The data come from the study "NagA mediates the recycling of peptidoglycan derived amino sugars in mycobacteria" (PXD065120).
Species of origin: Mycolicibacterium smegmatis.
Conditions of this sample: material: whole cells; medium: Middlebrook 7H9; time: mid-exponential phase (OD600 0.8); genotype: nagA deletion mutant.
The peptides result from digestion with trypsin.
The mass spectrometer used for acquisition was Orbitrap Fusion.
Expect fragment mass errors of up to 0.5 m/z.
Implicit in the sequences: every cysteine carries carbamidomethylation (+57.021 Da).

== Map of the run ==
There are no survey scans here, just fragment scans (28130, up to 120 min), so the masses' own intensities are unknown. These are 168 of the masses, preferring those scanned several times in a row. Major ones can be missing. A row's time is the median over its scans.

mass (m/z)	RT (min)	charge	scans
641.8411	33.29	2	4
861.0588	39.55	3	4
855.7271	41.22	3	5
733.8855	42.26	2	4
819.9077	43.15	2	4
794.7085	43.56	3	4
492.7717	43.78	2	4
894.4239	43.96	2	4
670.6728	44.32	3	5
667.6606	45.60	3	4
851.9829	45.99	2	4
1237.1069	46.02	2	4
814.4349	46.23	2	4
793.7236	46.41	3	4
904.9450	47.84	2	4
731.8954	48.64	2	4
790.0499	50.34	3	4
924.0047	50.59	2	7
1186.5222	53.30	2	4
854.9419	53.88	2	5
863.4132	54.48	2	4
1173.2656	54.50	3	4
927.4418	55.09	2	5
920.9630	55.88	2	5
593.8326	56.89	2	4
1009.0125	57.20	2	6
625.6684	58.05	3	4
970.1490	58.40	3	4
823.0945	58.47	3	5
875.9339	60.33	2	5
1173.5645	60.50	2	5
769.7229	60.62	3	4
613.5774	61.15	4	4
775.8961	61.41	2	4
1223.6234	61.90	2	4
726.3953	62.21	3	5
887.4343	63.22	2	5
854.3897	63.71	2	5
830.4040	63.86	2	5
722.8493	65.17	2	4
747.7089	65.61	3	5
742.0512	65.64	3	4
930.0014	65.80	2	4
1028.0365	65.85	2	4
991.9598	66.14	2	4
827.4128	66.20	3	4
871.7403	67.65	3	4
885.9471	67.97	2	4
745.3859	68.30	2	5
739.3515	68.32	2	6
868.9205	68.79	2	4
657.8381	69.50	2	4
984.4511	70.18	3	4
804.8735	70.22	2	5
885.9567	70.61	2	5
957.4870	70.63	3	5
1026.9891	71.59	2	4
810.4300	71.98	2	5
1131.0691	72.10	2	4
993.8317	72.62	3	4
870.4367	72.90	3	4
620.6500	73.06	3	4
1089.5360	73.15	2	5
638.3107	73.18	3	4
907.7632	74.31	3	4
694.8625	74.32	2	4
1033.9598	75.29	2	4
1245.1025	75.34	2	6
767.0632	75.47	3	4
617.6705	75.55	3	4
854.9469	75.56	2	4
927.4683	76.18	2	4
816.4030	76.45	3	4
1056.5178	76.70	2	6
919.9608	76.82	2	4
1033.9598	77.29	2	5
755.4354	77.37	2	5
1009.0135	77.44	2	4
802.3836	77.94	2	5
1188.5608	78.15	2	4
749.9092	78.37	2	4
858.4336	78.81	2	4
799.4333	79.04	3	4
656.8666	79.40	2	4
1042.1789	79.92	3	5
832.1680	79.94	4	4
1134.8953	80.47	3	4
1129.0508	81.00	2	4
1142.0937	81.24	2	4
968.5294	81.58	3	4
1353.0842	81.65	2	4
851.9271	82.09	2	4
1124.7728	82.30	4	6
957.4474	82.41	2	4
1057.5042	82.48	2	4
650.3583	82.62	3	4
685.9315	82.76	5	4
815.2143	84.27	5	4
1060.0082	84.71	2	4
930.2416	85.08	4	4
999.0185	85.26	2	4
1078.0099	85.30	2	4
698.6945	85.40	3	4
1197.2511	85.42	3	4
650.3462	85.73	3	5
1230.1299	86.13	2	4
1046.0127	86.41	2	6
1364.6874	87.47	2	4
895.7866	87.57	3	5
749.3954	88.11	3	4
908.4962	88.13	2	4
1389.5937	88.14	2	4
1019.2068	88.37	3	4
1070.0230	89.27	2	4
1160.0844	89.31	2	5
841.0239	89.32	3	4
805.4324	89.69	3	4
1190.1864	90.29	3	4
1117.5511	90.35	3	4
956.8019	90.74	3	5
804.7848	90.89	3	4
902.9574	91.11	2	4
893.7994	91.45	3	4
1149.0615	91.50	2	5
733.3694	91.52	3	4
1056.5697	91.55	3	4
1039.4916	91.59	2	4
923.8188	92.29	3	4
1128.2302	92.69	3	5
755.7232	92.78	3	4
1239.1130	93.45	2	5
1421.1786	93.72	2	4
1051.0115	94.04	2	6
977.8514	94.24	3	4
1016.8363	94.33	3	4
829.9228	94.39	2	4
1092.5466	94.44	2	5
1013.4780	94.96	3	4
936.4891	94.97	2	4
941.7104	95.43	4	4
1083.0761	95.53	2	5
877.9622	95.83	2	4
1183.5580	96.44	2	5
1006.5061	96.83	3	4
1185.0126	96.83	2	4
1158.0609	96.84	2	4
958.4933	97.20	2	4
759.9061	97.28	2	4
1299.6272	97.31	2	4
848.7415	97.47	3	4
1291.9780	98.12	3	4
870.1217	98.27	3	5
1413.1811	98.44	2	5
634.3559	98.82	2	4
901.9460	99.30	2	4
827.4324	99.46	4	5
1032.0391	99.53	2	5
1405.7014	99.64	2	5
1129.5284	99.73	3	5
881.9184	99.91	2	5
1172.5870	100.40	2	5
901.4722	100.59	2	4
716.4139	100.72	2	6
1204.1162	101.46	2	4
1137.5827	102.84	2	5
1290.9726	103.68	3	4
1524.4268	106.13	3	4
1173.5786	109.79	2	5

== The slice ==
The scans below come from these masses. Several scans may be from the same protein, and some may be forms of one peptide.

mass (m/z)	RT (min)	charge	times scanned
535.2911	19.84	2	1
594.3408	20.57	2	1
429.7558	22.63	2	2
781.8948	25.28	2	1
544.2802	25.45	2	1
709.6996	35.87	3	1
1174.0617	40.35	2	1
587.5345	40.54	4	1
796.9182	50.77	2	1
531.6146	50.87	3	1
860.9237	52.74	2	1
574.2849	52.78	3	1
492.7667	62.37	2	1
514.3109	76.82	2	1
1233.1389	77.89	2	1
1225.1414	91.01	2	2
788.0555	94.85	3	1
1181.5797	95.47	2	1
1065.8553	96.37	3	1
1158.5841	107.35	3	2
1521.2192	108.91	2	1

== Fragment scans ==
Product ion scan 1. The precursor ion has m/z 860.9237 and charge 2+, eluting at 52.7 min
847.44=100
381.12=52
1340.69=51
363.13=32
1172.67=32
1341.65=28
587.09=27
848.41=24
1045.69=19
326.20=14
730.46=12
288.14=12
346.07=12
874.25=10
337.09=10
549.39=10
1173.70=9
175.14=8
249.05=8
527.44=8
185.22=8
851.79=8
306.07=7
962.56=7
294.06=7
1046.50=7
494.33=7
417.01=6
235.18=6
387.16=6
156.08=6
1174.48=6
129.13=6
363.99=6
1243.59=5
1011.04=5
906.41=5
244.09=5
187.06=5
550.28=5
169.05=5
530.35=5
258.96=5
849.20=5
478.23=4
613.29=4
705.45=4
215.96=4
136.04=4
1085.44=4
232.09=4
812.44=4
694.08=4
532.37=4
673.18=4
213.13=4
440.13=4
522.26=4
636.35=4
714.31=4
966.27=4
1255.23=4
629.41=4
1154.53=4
Marked peaks: y1 at 175.14, y2 at 232.09, y6 at 636.35, y8 at 847.44, y9 at 962.56, y11 at 1172.67, y11(2+) at 587.09, y12 at 1243.59, y13 at 1340.69, b2 at 244.09, b3 at 381.12, b4 at 478.23, b5 at 549.39, b8 at 874.25, b10 at 1085.44, y11-18 at 1154.53, y14-18(2+) at 730.46, b3-18 at 363.13, b5-17 at 532.37, b6-17 at 629.41, a2 at 215.96, y8+i at 848.41, y11+i at 1173.70, y13+i at 1341.65
Plausible peptides:
1. DQHPAPLDPNFTGVGR 99%

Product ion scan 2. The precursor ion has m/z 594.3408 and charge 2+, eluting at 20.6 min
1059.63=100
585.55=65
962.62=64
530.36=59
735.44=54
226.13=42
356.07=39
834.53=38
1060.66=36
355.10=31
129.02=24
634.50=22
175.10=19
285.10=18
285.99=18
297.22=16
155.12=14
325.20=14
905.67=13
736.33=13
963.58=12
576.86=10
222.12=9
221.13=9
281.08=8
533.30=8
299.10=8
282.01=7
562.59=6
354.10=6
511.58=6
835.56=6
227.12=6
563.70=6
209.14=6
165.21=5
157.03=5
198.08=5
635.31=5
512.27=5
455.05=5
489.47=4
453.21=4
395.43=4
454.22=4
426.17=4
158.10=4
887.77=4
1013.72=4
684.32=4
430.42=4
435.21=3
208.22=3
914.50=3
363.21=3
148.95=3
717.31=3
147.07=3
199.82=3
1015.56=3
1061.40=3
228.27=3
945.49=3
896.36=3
Marked peaks: y1 at 175.10, y5 at 533.30, y6 at 634.50, y7 at 735.44, y8 at 834.53, y9 at 905.67, y10 at 962.62, y11 at 1059.63, y11(2+) at 530.36, b2 at 226.13, b4 at 354.10, b10 at 914.50, b11 at 1013.72, y7-18 at 717.31, y10-17 at 945.49, b2-18 at 208.22, b2-17 at 209.14, b5-18 at 435.21, a2 at 198.08, precursor-18(2+) at 585.55, y6+i at 635.31, y7+i at 736.33, y8+i at 835.56, y10+i at 963.58, y11+i at 1060.66
Plausible peptides:
1. KPGAVTTTSAVR 99%

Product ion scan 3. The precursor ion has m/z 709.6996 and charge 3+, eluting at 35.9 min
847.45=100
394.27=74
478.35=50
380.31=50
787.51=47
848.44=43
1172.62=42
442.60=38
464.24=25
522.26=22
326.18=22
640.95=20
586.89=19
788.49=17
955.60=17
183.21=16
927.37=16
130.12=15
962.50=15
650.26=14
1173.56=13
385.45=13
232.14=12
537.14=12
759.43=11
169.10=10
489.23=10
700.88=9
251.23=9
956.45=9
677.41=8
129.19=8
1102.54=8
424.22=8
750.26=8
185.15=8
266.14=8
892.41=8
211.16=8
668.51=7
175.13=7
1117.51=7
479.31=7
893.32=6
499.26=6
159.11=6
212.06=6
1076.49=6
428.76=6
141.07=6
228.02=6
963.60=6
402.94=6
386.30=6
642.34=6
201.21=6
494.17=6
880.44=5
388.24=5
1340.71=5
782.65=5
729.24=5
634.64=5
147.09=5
Against scan 1, this peptide measures about 406.24 Da heavier. Shared peaks include scan 1's y1, y2, y8, y9, y11, y11(2+) and y13. Moved by the same mass: that scan's b2 to 650.26 (b5 here), b3 to 787.51 (b6 here), b5 to 955.60 (b8 here).
Marked peaks: y1 at 175.13, y2 at 232.14, y4 at 388.24, y5 at 489.23, y7 at 750.26, y8 at 847.45, y8(2+) at 424.22, y9 at 962.50, y11 at 1172.62, y11(2+) at 586.89, y13 at 1340.71, b2 at 251.23, b4 at 522.26, b5 at 650.26, b6 at 787.51, b6(2+) at 394.27, b7(2+) at 442.60, b8 at 955.60, b8(2+) at 478.35, b11(2+) at 640.95, a6 at 759.43, b6+i at 788.49, y8+i at 848.44, b8+i at 956.45, y9+i at 963.60, y11+i at 1173.56
Plausible peptides:
1. HLRDQHPAPLDPNFTGVGR 99%

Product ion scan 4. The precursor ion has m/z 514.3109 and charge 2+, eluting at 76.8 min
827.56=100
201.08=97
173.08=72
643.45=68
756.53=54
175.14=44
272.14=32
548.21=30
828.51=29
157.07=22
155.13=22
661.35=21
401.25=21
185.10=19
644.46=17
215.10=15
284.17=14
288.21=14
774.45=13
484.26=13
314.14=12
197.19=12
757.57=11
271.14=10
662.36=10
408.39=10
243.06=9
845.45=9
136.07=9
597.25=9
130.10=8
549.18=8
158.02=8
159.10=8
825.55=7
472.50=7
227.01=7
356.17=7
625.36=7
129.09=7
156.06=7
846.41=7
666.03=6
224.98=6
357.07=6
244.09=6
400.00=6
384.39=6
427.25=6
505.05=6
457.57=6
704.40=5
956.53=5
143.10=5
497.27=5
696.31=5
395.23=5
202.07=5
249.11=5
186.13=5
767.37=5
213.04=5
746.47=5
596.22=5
Marked peaks: y1 at 175.14, y2 at 288.21, y3 at 401.25, y5 at 643.45, y6 at 756.53, y7 at 827.56, y8 at 956.53, b2 at 201.08, b3 at 272.14, y1-18 at 157.07, y2-17 at 271.14, y5-18 at 625.36, a2 at 173.08, a8 at 825.55, y5+i at 644.46, y6+i at 757.57, y7+i at 828.51
Plausible peptides:
1. AEALELILR 99%

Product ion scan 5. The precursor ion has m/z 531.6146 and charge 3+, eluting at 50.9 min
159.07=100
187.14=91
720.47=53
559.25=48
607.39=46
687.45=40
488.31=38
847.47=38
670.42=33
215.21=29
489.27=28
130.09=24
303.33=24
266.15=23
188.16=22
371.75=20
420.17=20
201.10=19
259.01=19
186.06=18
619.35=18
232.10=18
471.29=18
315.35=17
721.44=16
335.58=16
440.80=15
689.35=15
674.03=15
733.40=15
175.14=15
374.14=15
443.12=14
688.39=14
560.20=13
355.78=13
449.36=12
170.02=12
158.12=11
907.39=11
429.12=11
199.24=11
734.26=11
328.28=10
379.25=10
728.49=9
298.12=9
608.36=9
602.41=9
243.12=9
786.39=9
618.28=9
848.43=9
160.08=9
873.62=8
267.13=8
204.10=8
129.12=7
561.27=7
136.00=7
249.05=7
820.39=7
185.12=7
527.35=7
Marked peaks: y1 at 175.14, y2 at 232.10, y3 at 303.33, y4 at 374.14, y5 at 488.31, y6 at 559.25, y7 at 687.45, y8 at 873.62, y13(2+) at 728.49, b2 at 266.15, b3 at 379.25, b5 at 607.39, b6 at 720.47, y1-17 at 158.12, y2-17 at 215.21, y5-17 at 471.29, y7-17 at 670.42, b2-17 at 249.05, imm. W at 159.07, y6+i at 560.20, b5+i at 608.36, y7+i at 688.39, b6+i at 721.44
Plausible peptides:
1. HQLVEIWQANAAGR 99%

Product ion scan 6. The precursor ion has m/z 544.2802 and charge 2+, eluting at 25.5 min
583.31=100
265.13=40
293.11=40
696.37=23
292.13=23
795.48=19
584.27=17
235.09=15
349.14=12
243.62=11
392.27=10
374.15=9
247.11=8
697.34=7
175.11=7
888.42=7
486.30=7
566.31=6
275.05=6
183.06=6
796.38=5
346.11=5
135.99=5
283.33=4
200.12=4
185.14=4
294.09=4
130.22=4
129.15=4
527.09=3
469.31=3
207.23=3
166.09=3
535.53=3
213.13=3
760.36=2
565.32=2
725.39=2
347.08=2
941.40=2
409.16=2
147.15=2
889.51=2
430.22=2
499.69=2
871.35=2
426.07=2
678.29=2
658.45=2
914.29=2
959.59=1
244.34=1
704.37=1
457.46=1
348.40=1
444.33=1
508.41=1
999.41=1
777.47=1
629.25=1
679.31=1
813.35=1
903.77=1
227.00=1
Marked peaks: y1 at 175.11, y3 at 349.14, y4 at 486.30, y4(2+) at 243.62, y5 at 583.31, y5(2+) at 292.13, y6 at 696.37, y7 at 795.48, b2 at 293.11, b3 at 392.27, y4-17 at 469.31, y5-18 at 565.32, y5-17 at 566.31, b2-18 at 275.05, b3-18 at 374.15, a2 at 265.13, y4-18(2+) or y4-17(2+) at 235.09, imm. Y at 135.99, y6+i at 697.34, y7+i at 796.38
Plausible peptides:
1. EYVLPHSSR 99%

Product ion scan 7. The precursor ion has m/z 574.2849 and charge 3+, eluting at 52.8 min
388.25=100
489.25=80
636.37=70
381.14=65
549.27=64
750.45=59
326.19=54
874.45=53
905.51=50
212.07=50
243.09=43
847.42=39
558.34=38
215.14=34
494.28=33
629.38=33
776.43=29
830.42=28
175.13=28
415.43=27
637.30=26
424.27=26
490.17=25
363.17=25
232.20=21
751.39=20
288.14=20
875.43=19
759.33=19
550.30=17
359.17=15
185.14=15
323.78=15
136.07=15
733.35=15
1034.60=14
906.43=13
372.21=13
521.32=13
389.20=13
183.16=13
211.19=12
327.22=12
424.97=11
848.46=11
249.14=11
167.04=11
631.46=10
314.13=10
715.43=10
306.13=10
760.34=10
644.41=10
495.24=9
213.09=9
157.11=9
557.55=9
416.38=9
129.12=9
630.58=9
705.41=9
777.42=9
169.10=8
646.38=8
Same neutral mass as scan 1, at another charge and at about the same time. Shared peaks include scan 1's b3, b5, b8, y1, y2, y6 and y8.
Marked peaks: y1 at 175.13, y2 at 232.20, y4 at 388.25, y5 at 489.25, y6 at 636.37, y7 at 750.45, y8 at 847.42, y8(2+) at 424.27, b3 at 381.14, b5 at 549.27, b6 at 646.38, b6(2+) at 323.78, b7 at 759.33, b8 at 874.45, y1-18 at 157.11, y2-17 at 215.14, y7-17 at 733.35, y8-17 at 830.42, b3-18 at 363.17, y4+i at 389.20, y5+i at 490.17, b5+i at 550.30, y6+i at 637.30, y7+i at 751.39, b7+i at 760.34, y8+i at 848.46, b8+i at 875.43
Plausible peptides:
1. DQHPAPLDPNFTGVGR 99%

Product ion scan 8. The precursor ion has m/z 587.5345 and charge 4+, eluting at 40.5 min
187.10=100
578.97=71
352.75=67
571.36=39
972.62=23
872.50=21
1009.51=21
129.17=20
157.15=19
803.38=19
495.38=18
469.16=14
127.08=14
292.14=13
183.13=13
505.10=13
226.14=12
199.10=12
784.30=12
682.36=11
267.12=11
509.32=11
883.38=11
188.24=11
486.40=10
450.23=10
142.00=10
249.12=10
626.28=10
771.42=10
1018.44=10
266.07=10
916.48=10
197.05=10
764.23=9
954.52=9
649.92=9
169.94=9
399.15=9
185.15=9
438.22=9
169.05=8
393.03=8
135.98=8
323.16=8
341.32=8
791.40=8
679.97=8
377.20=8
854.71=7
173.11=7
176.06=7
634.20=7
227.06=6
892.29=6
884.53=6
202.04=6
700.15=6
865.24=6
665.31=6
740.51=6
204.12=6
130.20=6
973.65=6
Marked peaks: y5 at 571.36, y7 at 771.42, y8 at 872.50, y9 at 1009.51, y11(2+) at 626.28, b6(2+) at 341.32, b8 at 883.38, y1-18 at 157.15, b2-18 at 197.05, b8-18 at 865.24, a2 at 187.10, b8+i at 884.53
Plausible peptides:
1. DVAEHESDLTIQHTAEPIGER 90%

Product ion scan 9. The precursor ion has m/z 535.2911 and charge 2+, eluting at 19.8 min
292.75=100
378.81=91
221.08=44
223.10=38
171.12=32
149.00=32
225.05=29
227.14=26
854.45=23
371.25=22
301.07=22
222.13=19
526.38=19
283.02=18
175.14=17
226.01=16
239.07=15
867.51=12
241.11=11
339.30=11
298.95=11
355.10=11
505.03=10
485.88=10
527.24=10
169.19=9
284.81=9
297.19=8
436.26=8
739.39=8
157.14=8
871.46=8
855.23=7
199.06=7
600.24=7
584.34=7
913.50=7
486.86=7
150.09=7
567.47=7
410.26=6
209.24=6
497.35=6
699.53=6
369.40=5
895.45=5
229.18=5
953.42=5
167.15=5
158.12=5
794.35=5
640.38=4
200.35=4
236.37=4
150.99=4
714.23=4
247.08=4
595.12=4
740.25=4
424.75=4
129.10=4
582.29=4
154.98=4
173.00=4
Marked peaks: y1 at 175.14, y5 at 584.34, y5(2+) at 292.75, y7(2+) at 378.81, y8 at 871.46, y8(2+) at 436.26, y9(2+) at 485.88, b2 at 199.06, b9 at 895.45, y1-18 at 157.14, y7-17 at 739.39, y8-17 at 854.45, y9-17 at 953.42, b3-17 at 297.19, a2 at 171.12, a9 at 867.51, y3 or b4 at 371.25, precursor-18(2+) at 526.38, y7-17+i at 740.25
Plausible peptides:
1. VVDGDGRPVR 99%

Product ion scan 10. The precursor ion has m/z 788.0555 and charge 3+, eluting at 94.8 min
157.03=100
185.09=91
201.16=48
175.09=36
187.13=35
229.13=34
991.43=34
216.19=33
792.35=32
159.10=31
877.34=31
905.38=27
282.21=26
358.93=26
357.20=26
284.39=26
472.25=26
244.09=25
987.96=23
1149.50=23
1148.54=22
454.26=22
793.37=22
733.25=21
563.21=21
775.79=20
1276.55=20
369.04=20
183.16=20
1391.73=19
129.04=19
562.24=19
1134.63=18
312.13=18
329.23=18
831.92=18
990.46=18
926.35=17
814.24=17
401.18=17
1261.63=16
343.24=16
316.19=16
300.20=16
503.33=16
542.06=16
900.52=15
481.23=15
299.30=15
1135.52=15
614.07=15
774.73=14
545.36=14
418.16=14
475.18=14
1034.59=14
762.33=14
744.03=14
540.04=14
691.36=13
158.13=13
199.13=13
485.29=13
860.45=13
Marked peaks: y1 at 175.09, y2 at 312.13, y3 at 475.18, y4 at 562.24, y5 at 691.36, y6 at 792.35, y7 at 905.38, y8 at 1034.59, y9 at 1148.54, y10 at 1261.63, y13(2+) at 774.73, b2 at 185.09, b5-18 at 481.23, a4 at 343.24, a2 or y1-18 at 157.03
Plausible peptides:
1. ALVSQSDISAEINEITESYHR 99%

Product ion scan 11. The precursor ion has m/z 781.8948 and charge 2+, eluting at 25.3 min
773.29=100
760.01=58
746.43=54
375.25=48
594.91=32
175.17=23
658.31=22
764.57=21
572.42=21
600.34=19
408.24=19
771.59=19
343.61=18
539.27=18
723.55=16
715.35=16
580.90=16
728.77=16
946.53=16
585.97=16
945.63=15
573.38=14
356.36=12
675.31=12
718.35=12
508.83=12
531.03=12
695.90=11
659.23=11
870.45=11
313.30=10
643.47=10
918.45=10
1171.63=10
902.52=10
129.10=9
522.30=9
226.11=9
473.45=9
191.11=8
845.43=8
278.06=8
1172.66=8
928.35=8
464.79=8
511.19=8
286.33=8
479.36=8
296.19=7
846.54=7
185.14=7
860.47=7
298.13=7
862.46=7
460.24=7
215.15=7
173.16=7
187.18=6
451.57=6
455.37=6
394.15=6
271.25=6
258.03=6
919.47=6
Marked peaks: y2 at 191.11, y3 at 278.06, y4 at 375.25, y6 at 600.34, b2 at 313.30, b4 at 539.27, b6 at 862.46, b8(2+) at 531.03, b9(2+) at 594.91, b10(2+) at 643.47, y2-18 at 173.16, b2-17 at 296.19, b4-17 at 522.30, b6-17 at 845.43, b7-18 at 945.63, b7-17 at 946.53, b9-17 at 1171.63, a1 at 129.10, a4 at 511.19, precursor-18(2+) at 773.29, b9-17+i at 1172.66
Plausible peptides:
1. RRPEWHTPQPSTA 98%

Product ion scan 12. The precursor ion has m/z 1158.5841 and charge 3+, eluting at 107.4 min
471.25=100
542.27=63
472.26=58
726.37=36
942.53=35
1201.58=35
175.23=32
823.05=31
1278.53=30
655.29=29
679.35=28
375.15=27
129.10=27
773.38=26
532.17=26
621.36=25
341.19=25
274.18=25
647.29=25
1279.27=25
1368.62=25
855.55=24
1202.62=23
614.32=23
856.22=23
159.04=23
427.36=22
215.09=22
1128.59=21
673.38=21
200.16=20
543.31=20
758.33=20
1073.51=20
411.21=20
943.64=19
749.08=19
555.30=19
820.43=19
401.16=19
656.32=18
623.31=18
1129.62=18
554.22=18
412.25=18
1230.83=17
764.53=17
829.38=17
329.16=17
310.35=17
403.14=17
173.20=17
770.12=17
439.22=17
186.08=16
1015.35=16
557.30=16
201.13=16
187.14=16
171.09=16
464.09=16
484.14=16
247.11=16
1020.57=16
Marked peaks: y1 at 175.23, y3(2+) at 159.04, y5 at 471.25, y6 at 542.27, y7 at 655.29, y8 at 726.37, y9 at 855.55, y10 at 942.53, y11 at 1073.51, y13 at 1201.58, y26(2+) at 1278.53, b2 at 247.11, b6 at 621.36, b9 at 820.43, b4-18 at 401.16, b5-18 at 532.17, y6+i at 543.31, y10+i at 943.64, y13+i at 1202.62
Plausible peptides:
1. VFATMAAAGVPMTHFGVGTAELLGAMSEALAPGAAR 90%

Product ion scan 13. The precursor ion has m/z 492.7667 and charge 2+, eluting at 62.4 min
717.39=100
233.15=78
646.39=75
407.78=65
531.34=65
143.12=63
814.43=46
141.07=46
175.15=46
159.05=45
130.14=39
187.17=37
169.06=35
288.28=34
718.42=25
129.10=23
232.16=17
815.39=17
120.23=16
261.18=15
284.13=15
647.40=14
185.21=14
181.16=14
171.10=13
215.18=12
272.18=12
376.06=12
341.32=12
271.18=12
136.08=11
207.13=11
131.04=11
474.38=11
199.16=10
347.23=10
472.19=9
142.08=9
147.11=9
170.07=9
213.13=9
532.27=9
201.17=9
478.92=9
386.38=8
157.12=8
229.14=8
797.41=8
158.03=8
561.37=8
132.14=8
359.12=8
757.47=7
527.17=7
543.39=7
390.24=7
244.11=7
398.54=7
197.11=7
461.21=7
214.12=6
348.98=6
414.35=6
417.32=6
Marked peaks: y1 at 175.15, y2 at 288.28, y3 at 474.38, y4 at 531.34, y5 at 646.39, y6 at 717.39, y6(2+) at 359.12, y7 at 814.43, y7(2+) at 407.78, b2 at 171.10, y1-18 at 157.12, y2-17 at 271.18, y7-17 at 797.41, a2 at 143.12, imm. W at 159.05, y4+i at 532.27, y5+i at 647.40, y6+i at 718.42, y7+i at 815.39
Plausible peptides:
1. GLPADGWLR 99%

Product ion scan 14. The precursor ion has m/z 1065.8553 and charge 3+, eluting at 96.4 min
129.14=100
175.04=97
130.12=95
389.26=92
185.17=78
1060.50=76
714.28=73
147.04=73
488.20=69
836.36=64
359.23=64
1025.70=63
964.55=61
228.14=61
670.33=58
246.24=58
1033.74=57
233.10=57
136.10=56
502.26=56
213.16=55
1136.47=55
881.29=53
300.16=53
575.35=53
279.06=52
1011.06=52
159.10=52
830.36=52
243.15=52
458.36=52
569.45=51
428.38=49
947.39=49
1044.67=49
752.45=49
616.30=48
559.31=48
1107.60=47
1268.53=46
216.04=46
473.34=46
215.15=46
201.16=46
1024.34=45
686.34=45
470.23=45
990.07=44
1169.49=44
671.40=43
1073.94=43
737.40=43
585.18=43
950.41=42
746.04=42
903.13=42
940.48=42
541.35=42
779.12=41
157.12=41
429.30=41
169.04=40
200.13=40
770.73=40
Marked peaks: y1 at 147.04, y2 at 246.24, y3 at 359.23, y4 at 458.36, b2 at 243.15, b5 at 502.26, b7 at 752.45, y1-18 at 129.14, y2-18 at 228.14, a2 at 215.15
Plausible peptides:
1. ELMAGLHTDPDSVLNTTFDEGHDELVLVK 90%

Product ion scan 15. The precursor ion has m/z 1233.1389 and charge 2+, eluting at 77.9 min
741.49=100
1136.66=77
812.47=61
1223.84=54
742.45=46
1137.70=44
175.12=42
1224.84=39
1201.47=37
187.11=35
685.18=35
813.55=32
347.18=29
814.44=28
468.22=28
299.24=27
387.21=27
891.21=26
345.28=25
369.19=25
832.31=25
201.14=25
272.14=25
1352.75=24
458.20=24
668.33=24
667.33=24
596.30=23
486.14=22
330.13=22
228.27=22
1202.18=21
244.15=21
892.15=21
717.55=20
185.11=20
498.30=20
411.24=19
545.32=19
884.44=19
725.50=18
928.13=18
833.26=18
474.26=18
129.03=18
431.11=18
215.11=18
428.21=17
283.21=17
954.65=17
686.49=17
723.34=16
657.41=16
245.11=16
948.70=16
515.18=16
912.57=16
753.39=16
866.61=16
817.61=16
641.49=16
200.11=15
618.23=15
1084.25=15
Marked peaks: y1 at 175.12, y3 at 345.28, y4 at 474.26, y5 at 545.32, y7 at 741.49, y8 at 812.47, y11 at 1136.66, y12 at 1223.84, y13 at 1352.75, y16(2+) at 817.61, y17(2+) at 891.21, b2 at 215.11, b3 at 272.14, b4 at 387.21, b5 at 486.14, b7 at 685.18, b8 at 832.31, b4-18 at 369.19, b5-18 at 468.22, b6-18 at 596.30, b7-18 at 667.33, b7-17 at 668.33, a2 at 187.11, a3 at 244.15, a5 at 458.20, a7 at 657.41, y7+i at 742.45, y8+i at 813.55, y11+i at 1137.70, y12+i at 1224.84
Plausible peptides:
1. TLGDVQAM[Oxidation]PALESPQVAPVAEAVR 99%

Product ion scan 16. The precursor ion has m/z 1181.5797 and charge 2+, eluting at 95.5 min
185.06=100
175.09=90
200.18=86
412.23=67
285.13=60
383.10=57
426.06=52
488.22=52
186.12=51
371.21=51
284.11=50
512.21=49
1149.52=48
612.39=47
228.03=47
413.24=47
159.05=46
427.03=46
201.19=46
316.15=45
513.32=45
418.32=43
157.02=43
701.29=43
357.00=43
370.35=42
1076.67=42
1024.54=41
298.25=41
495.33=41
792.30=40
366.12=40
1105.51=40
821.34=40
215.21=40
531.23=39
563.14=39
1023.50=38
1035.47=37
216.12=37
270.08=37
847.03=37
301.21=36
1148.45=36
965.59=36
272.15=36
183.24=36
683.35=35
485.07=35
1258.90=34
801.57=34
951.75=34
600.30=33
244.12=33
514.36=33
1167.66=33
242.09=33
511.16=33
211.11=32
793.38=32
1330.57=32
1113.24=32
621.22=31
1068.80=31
The same neutral mass as scan 10, at another charge. The peaks in common include that scan's b2, y1, y6 and y9.
Marked peaks: y1 at 175.09, y6 at 792.30, y9 at 1148.45, b2 at 185.06, b3 at 284.11, b4 at 371.21, b7 at 701.29, a2 or y1-18 at 157.02
Plausible peptides:
1. ALVSQSDISAEINEITESYHR 90%

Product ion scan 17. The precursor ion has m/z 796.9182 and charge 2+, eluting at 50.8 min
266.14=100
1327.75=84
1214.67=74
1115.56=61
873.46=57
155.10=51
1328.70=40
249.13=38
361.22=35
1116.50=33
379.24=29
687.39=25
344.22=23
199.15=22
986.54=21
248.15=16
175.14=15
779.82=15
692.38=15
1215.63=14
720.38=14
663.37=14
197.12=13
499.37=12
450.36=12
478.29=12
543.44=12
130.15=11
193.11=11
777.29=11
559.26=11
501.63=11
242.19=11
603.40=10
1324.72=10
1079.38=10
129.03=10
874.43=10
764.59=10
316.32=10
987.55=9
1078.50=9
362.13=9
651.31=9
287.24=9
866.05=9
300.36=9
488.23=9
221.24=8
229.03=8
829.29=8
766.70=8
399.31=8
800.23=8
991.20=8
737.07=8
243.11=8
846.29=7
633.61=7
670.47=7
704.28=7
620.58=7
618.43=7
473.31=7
The same neutral mass as scan 5, at another charge and at about the same time. The peaks in common include scan 5's b2, b3, b6, y1, y5, y6, y7 and y8.
Marked peaks: y1 at 175.14, y5 at 488.23, y6 at 559.26, y7 at 687.39, y7(2+) at 344.22, y8 at 873.46, y9 at 986.54, y10 at 1115.56, y11 at 1214.67, y12 at 1327.75, b2 at 266.14, b3 at 379.24, b4 at 478.29, b6 at 720.38, y7-17 at 670.47, b2-18 at 248.15, b2-17 at 249.13, b3-18 at 361.22, a4 at 450.36, a6 at 692.38, y8+i at 874.43, y9+i at 987.55, y10+i at 1116.50, y11+i at 1215.63, y12+i at 1328.70
Plausible peptides:
1. HQLVEIWQANAAGR 99%

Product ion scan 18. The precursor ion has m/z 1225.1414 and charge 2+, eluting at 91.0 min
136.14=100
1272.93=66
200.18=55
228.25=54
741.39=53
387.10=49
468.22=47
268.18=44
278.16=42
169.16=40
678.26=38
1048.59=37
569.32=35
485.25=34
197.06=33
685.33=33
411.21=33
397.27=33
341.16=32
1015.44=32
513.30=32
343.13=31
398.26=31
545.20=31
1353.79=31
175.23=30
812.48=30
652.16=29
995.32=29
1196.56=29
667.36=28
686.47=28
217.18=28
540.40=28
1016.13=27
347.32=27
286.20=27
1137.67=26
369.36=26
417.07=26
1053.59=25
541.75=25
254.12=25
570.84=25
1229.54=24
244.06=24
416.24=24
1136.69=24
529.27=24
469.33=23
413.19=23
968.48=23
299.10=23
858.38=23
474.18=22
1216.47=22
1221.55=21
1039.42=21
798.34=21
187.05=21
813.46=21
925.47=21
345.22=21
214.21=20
Compared with scan 15, the neutral mass is about 15.99 Da lighter. Recurring here: scan 15's b7, y1, y3, y4, y5, y7, y8 and y11.
Marked peaks: y1 at 175.23, y3 at 345.22, y4 at 474.18, y5 at 545.20, y7 at 741.39, y8 at 812.48, y10 at 1039.42, y11 at 1136.69, b4 at 387.10, b7 at 685.33, b2-18 at 197.06, b3-18 at 254.12, b5-18 at 468.22, b7-18 at 667.36, b8-18 at 798.34, a2 at 187.05, a3 at 244.06
Plausible peptides:
1. TLGDVQAMPALESPQVAPVAEAVR 90%

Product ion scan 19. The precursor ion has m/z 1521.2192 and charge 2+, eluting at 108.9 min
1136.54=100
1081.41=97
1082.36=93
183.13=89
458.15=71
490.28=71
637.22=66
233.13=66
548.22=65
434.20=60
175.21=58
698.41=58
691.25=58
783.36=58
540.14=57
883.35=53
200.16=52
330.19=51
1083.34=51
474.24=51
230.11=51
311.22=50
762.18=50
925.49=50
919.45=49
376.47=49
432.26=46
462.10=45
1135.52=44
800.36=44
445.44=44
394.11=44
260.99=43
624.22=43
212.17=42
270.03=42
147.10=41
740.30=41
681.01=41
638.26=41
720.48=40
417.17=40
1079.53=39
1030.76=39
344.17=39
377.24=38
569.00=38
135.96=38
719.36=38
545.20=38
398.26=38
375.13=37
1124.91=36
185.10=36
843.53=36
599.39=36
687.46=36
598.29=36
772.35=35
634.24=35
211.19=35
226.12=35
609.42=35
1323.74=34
Marked peaks: y1 at 147.10, y4 at 434.20, y6 at 634.24, y7 at 762.18, y8 at 925.49, y10 at 1135.52, b2 at 260.99, b4 at 490.28, b5 at 637.22, b6 at 800.36, y2-18 at 200.16, b3-18 at 344.17, a2 at 233.13, imm. Y at 135.96
Plausible peptides:
1. M[Oxidation]ITQM[Oxidation]YFPGDPLFAFDPIYQSITDAK 90%

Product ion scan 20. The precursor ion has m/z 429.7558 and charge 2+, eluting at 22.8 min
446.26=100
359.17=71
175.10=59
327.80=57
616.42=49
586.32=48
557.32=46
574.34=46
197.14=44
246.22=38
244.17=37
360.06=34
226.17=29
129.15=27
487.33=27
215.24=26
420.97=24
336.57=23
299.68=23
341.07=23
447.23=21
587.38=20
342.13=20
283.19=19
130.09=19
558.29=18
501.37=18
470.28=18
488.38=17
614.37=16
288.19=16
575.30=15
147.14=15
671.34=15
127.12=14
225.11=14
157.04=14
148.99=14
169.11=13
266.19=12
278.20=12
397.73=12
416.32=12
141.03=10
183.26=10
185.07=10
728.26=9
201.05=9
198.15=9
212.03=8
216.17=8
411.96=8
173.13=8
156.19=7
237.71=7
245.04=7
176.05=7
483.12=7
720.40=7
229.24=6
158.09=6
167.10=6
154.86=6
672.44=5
Marked peaks: y1 at 175.10, y2 at 246.22, y4 at 446.26, y6 at 616.42, y1-18 at 157.04, y2-17 at 229.24, b2-18 at 225.11, precursor-18(2+) at 420.97, y4+i at 447.23
Plausible peptides:
1. EIVATVAR 65%

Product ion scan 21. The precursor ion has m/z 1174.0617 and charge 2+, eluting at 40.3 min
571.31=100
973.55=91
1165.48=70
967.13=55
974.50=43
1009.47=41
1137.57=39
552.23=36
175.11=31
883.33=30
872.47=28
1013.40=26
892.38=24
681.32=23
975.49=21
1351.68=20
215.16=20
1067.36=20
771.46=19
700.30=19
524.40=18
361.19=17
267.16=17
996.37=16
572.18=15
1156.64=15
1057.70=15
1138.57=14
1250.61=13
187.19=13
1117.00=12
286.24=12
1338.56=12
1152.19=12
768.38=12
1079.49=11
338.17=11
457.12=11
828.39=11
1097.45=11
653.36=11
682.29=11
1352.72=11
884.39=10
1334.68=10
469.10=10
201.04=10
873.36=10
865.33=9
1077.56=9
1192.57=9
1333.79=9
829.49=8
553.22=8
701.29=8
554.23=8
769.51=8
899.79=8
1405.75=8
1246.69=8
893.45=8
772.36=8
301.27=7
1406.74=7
Same neutral mass as scan 8, in a different charge state and at about the same time. Shared peaks include that scan's b8, y5, y7, y8 and y9.
Marked peaks: y1 at 175.11, y3 at 361.19, y5 at 571.31, y6 at 700.30, y7 at 771.46, y8 at 872.47, y9 at 1009.47, y10 at 1137.57, y11 at 1250.61, y12 at 1351.68, y17(2+) at 967.13, y20(2+) at 1117.00, b2 at 215.16, b5 at 552.23, b6 at 681.32, b7 at 768.38, b8 at 883.33, b9 at 996.37, b10 at 1097.45, b12 at 1338.56, y12-17 at 1334.68, b8-18 at 865.33, b10-18 at 1079.49, b11-18 at 1192.57, a2 at 187.19, a6 at 653.36, b3 or y2-18 at 286.24, precursor-18(2+) at 1165.48, b5+i at 553.22, y5+i at 572.18, b6+i at 682.29, y6+i at 701.29, y7+i at 772.36, y8+i at 873.36, b8+i at 884.39, y10+i at 1138.57, y12+i at 1352.72
Plausible peptides:
1. DVAEHESDLTIQHTAEPIGER 99%

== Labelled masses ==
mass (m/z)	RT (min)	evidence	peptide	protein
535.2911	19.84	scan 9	VVDGDGRPVR	pcaH
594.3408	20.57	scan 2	KPGAVTTTSAVR	folE
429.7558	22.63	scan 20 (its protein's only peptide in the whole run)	EIVATVAR (uncertain)	DUF7159 domain-containing protein (I7GBK7), if the peptide is right (rests on one peptide)
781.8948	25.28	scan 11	RRPEWHTPQPSTA	Enoyl-CoA hydratase domain-containing protein 3, mitochondrial (I7FYG3)
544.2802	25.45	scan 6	EYVLPHSSR	hemE
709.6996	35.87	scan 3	HLRDQHPAPLDPNFTGVGR	pcaH
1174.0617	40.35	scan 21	DVAEHESDLTIQHTAEPIGER	pcaH
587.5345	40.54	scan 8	DVAEHESDLTIQHTAEPIGER	pcaH
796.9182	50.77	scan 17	HQLVEIWQANAAGR	pcaH
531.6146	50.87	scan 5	HQLVEIWQANAAGR	pcaH
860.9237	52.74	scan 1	DQHPAPLDPNFTGVGR	pcaH
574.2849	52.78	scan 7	DQHPAPLDPNFTGVGR	pcaH
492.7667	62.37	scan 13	GLPADGWLR	DAGKc domain-containing protein (A0QR07)
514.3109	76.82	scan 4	AEALELILR	folE
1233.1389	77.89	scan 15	TLGDVQAM[Oxidation]PALESPQVAPVAEAVR	hemE
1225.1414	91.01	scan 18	TLGDVQAMPALESPQVAPVAEAVR	hemE
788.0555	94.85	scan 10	ALVSQSDISAEINEITESYHR	pcaH
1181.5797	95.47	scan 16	ALVSQSDISAEINEITESYHR	pcaH
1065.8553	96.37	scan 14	ELMAGLHTDPDSVLNTTFDEGHDELVLVK	folE
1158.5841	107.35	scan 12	VFATMAAAGVPMTHFGVGTAELLGAMSEALAPGAAR	hemE
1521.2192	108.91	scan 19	M[Oxidation]ITQM[Oxidation]YFPGDPLFAFDPIYQSITDAK	pcaH

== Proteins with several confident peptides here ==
- Scans 1, 3, 5, 7, 8, 9, 10, 16, 17, 19 and 21: 7 peptides of Protocatechuate 3,4-dioxygenase, beta subunit (pcaH, A0QVK0). These scans cover residues 2-22, 68-88, 95-118, 121-139 and 185-210 of its 248 residues.
- Scans 2, 4 and 14: 3 peptides of GTP cyclohydrolase 1 (folE, I7FU46). These scans cover residues 55-83, 172-183 and 194-202 of its 203 residues.
- Scans 6, 12, 15 and 18: 3 peptides of Uroporphyrinogen decarboxylase (hemE, A0QW23). These scans cover residues 107-130 and 221-265 of its 353 residues.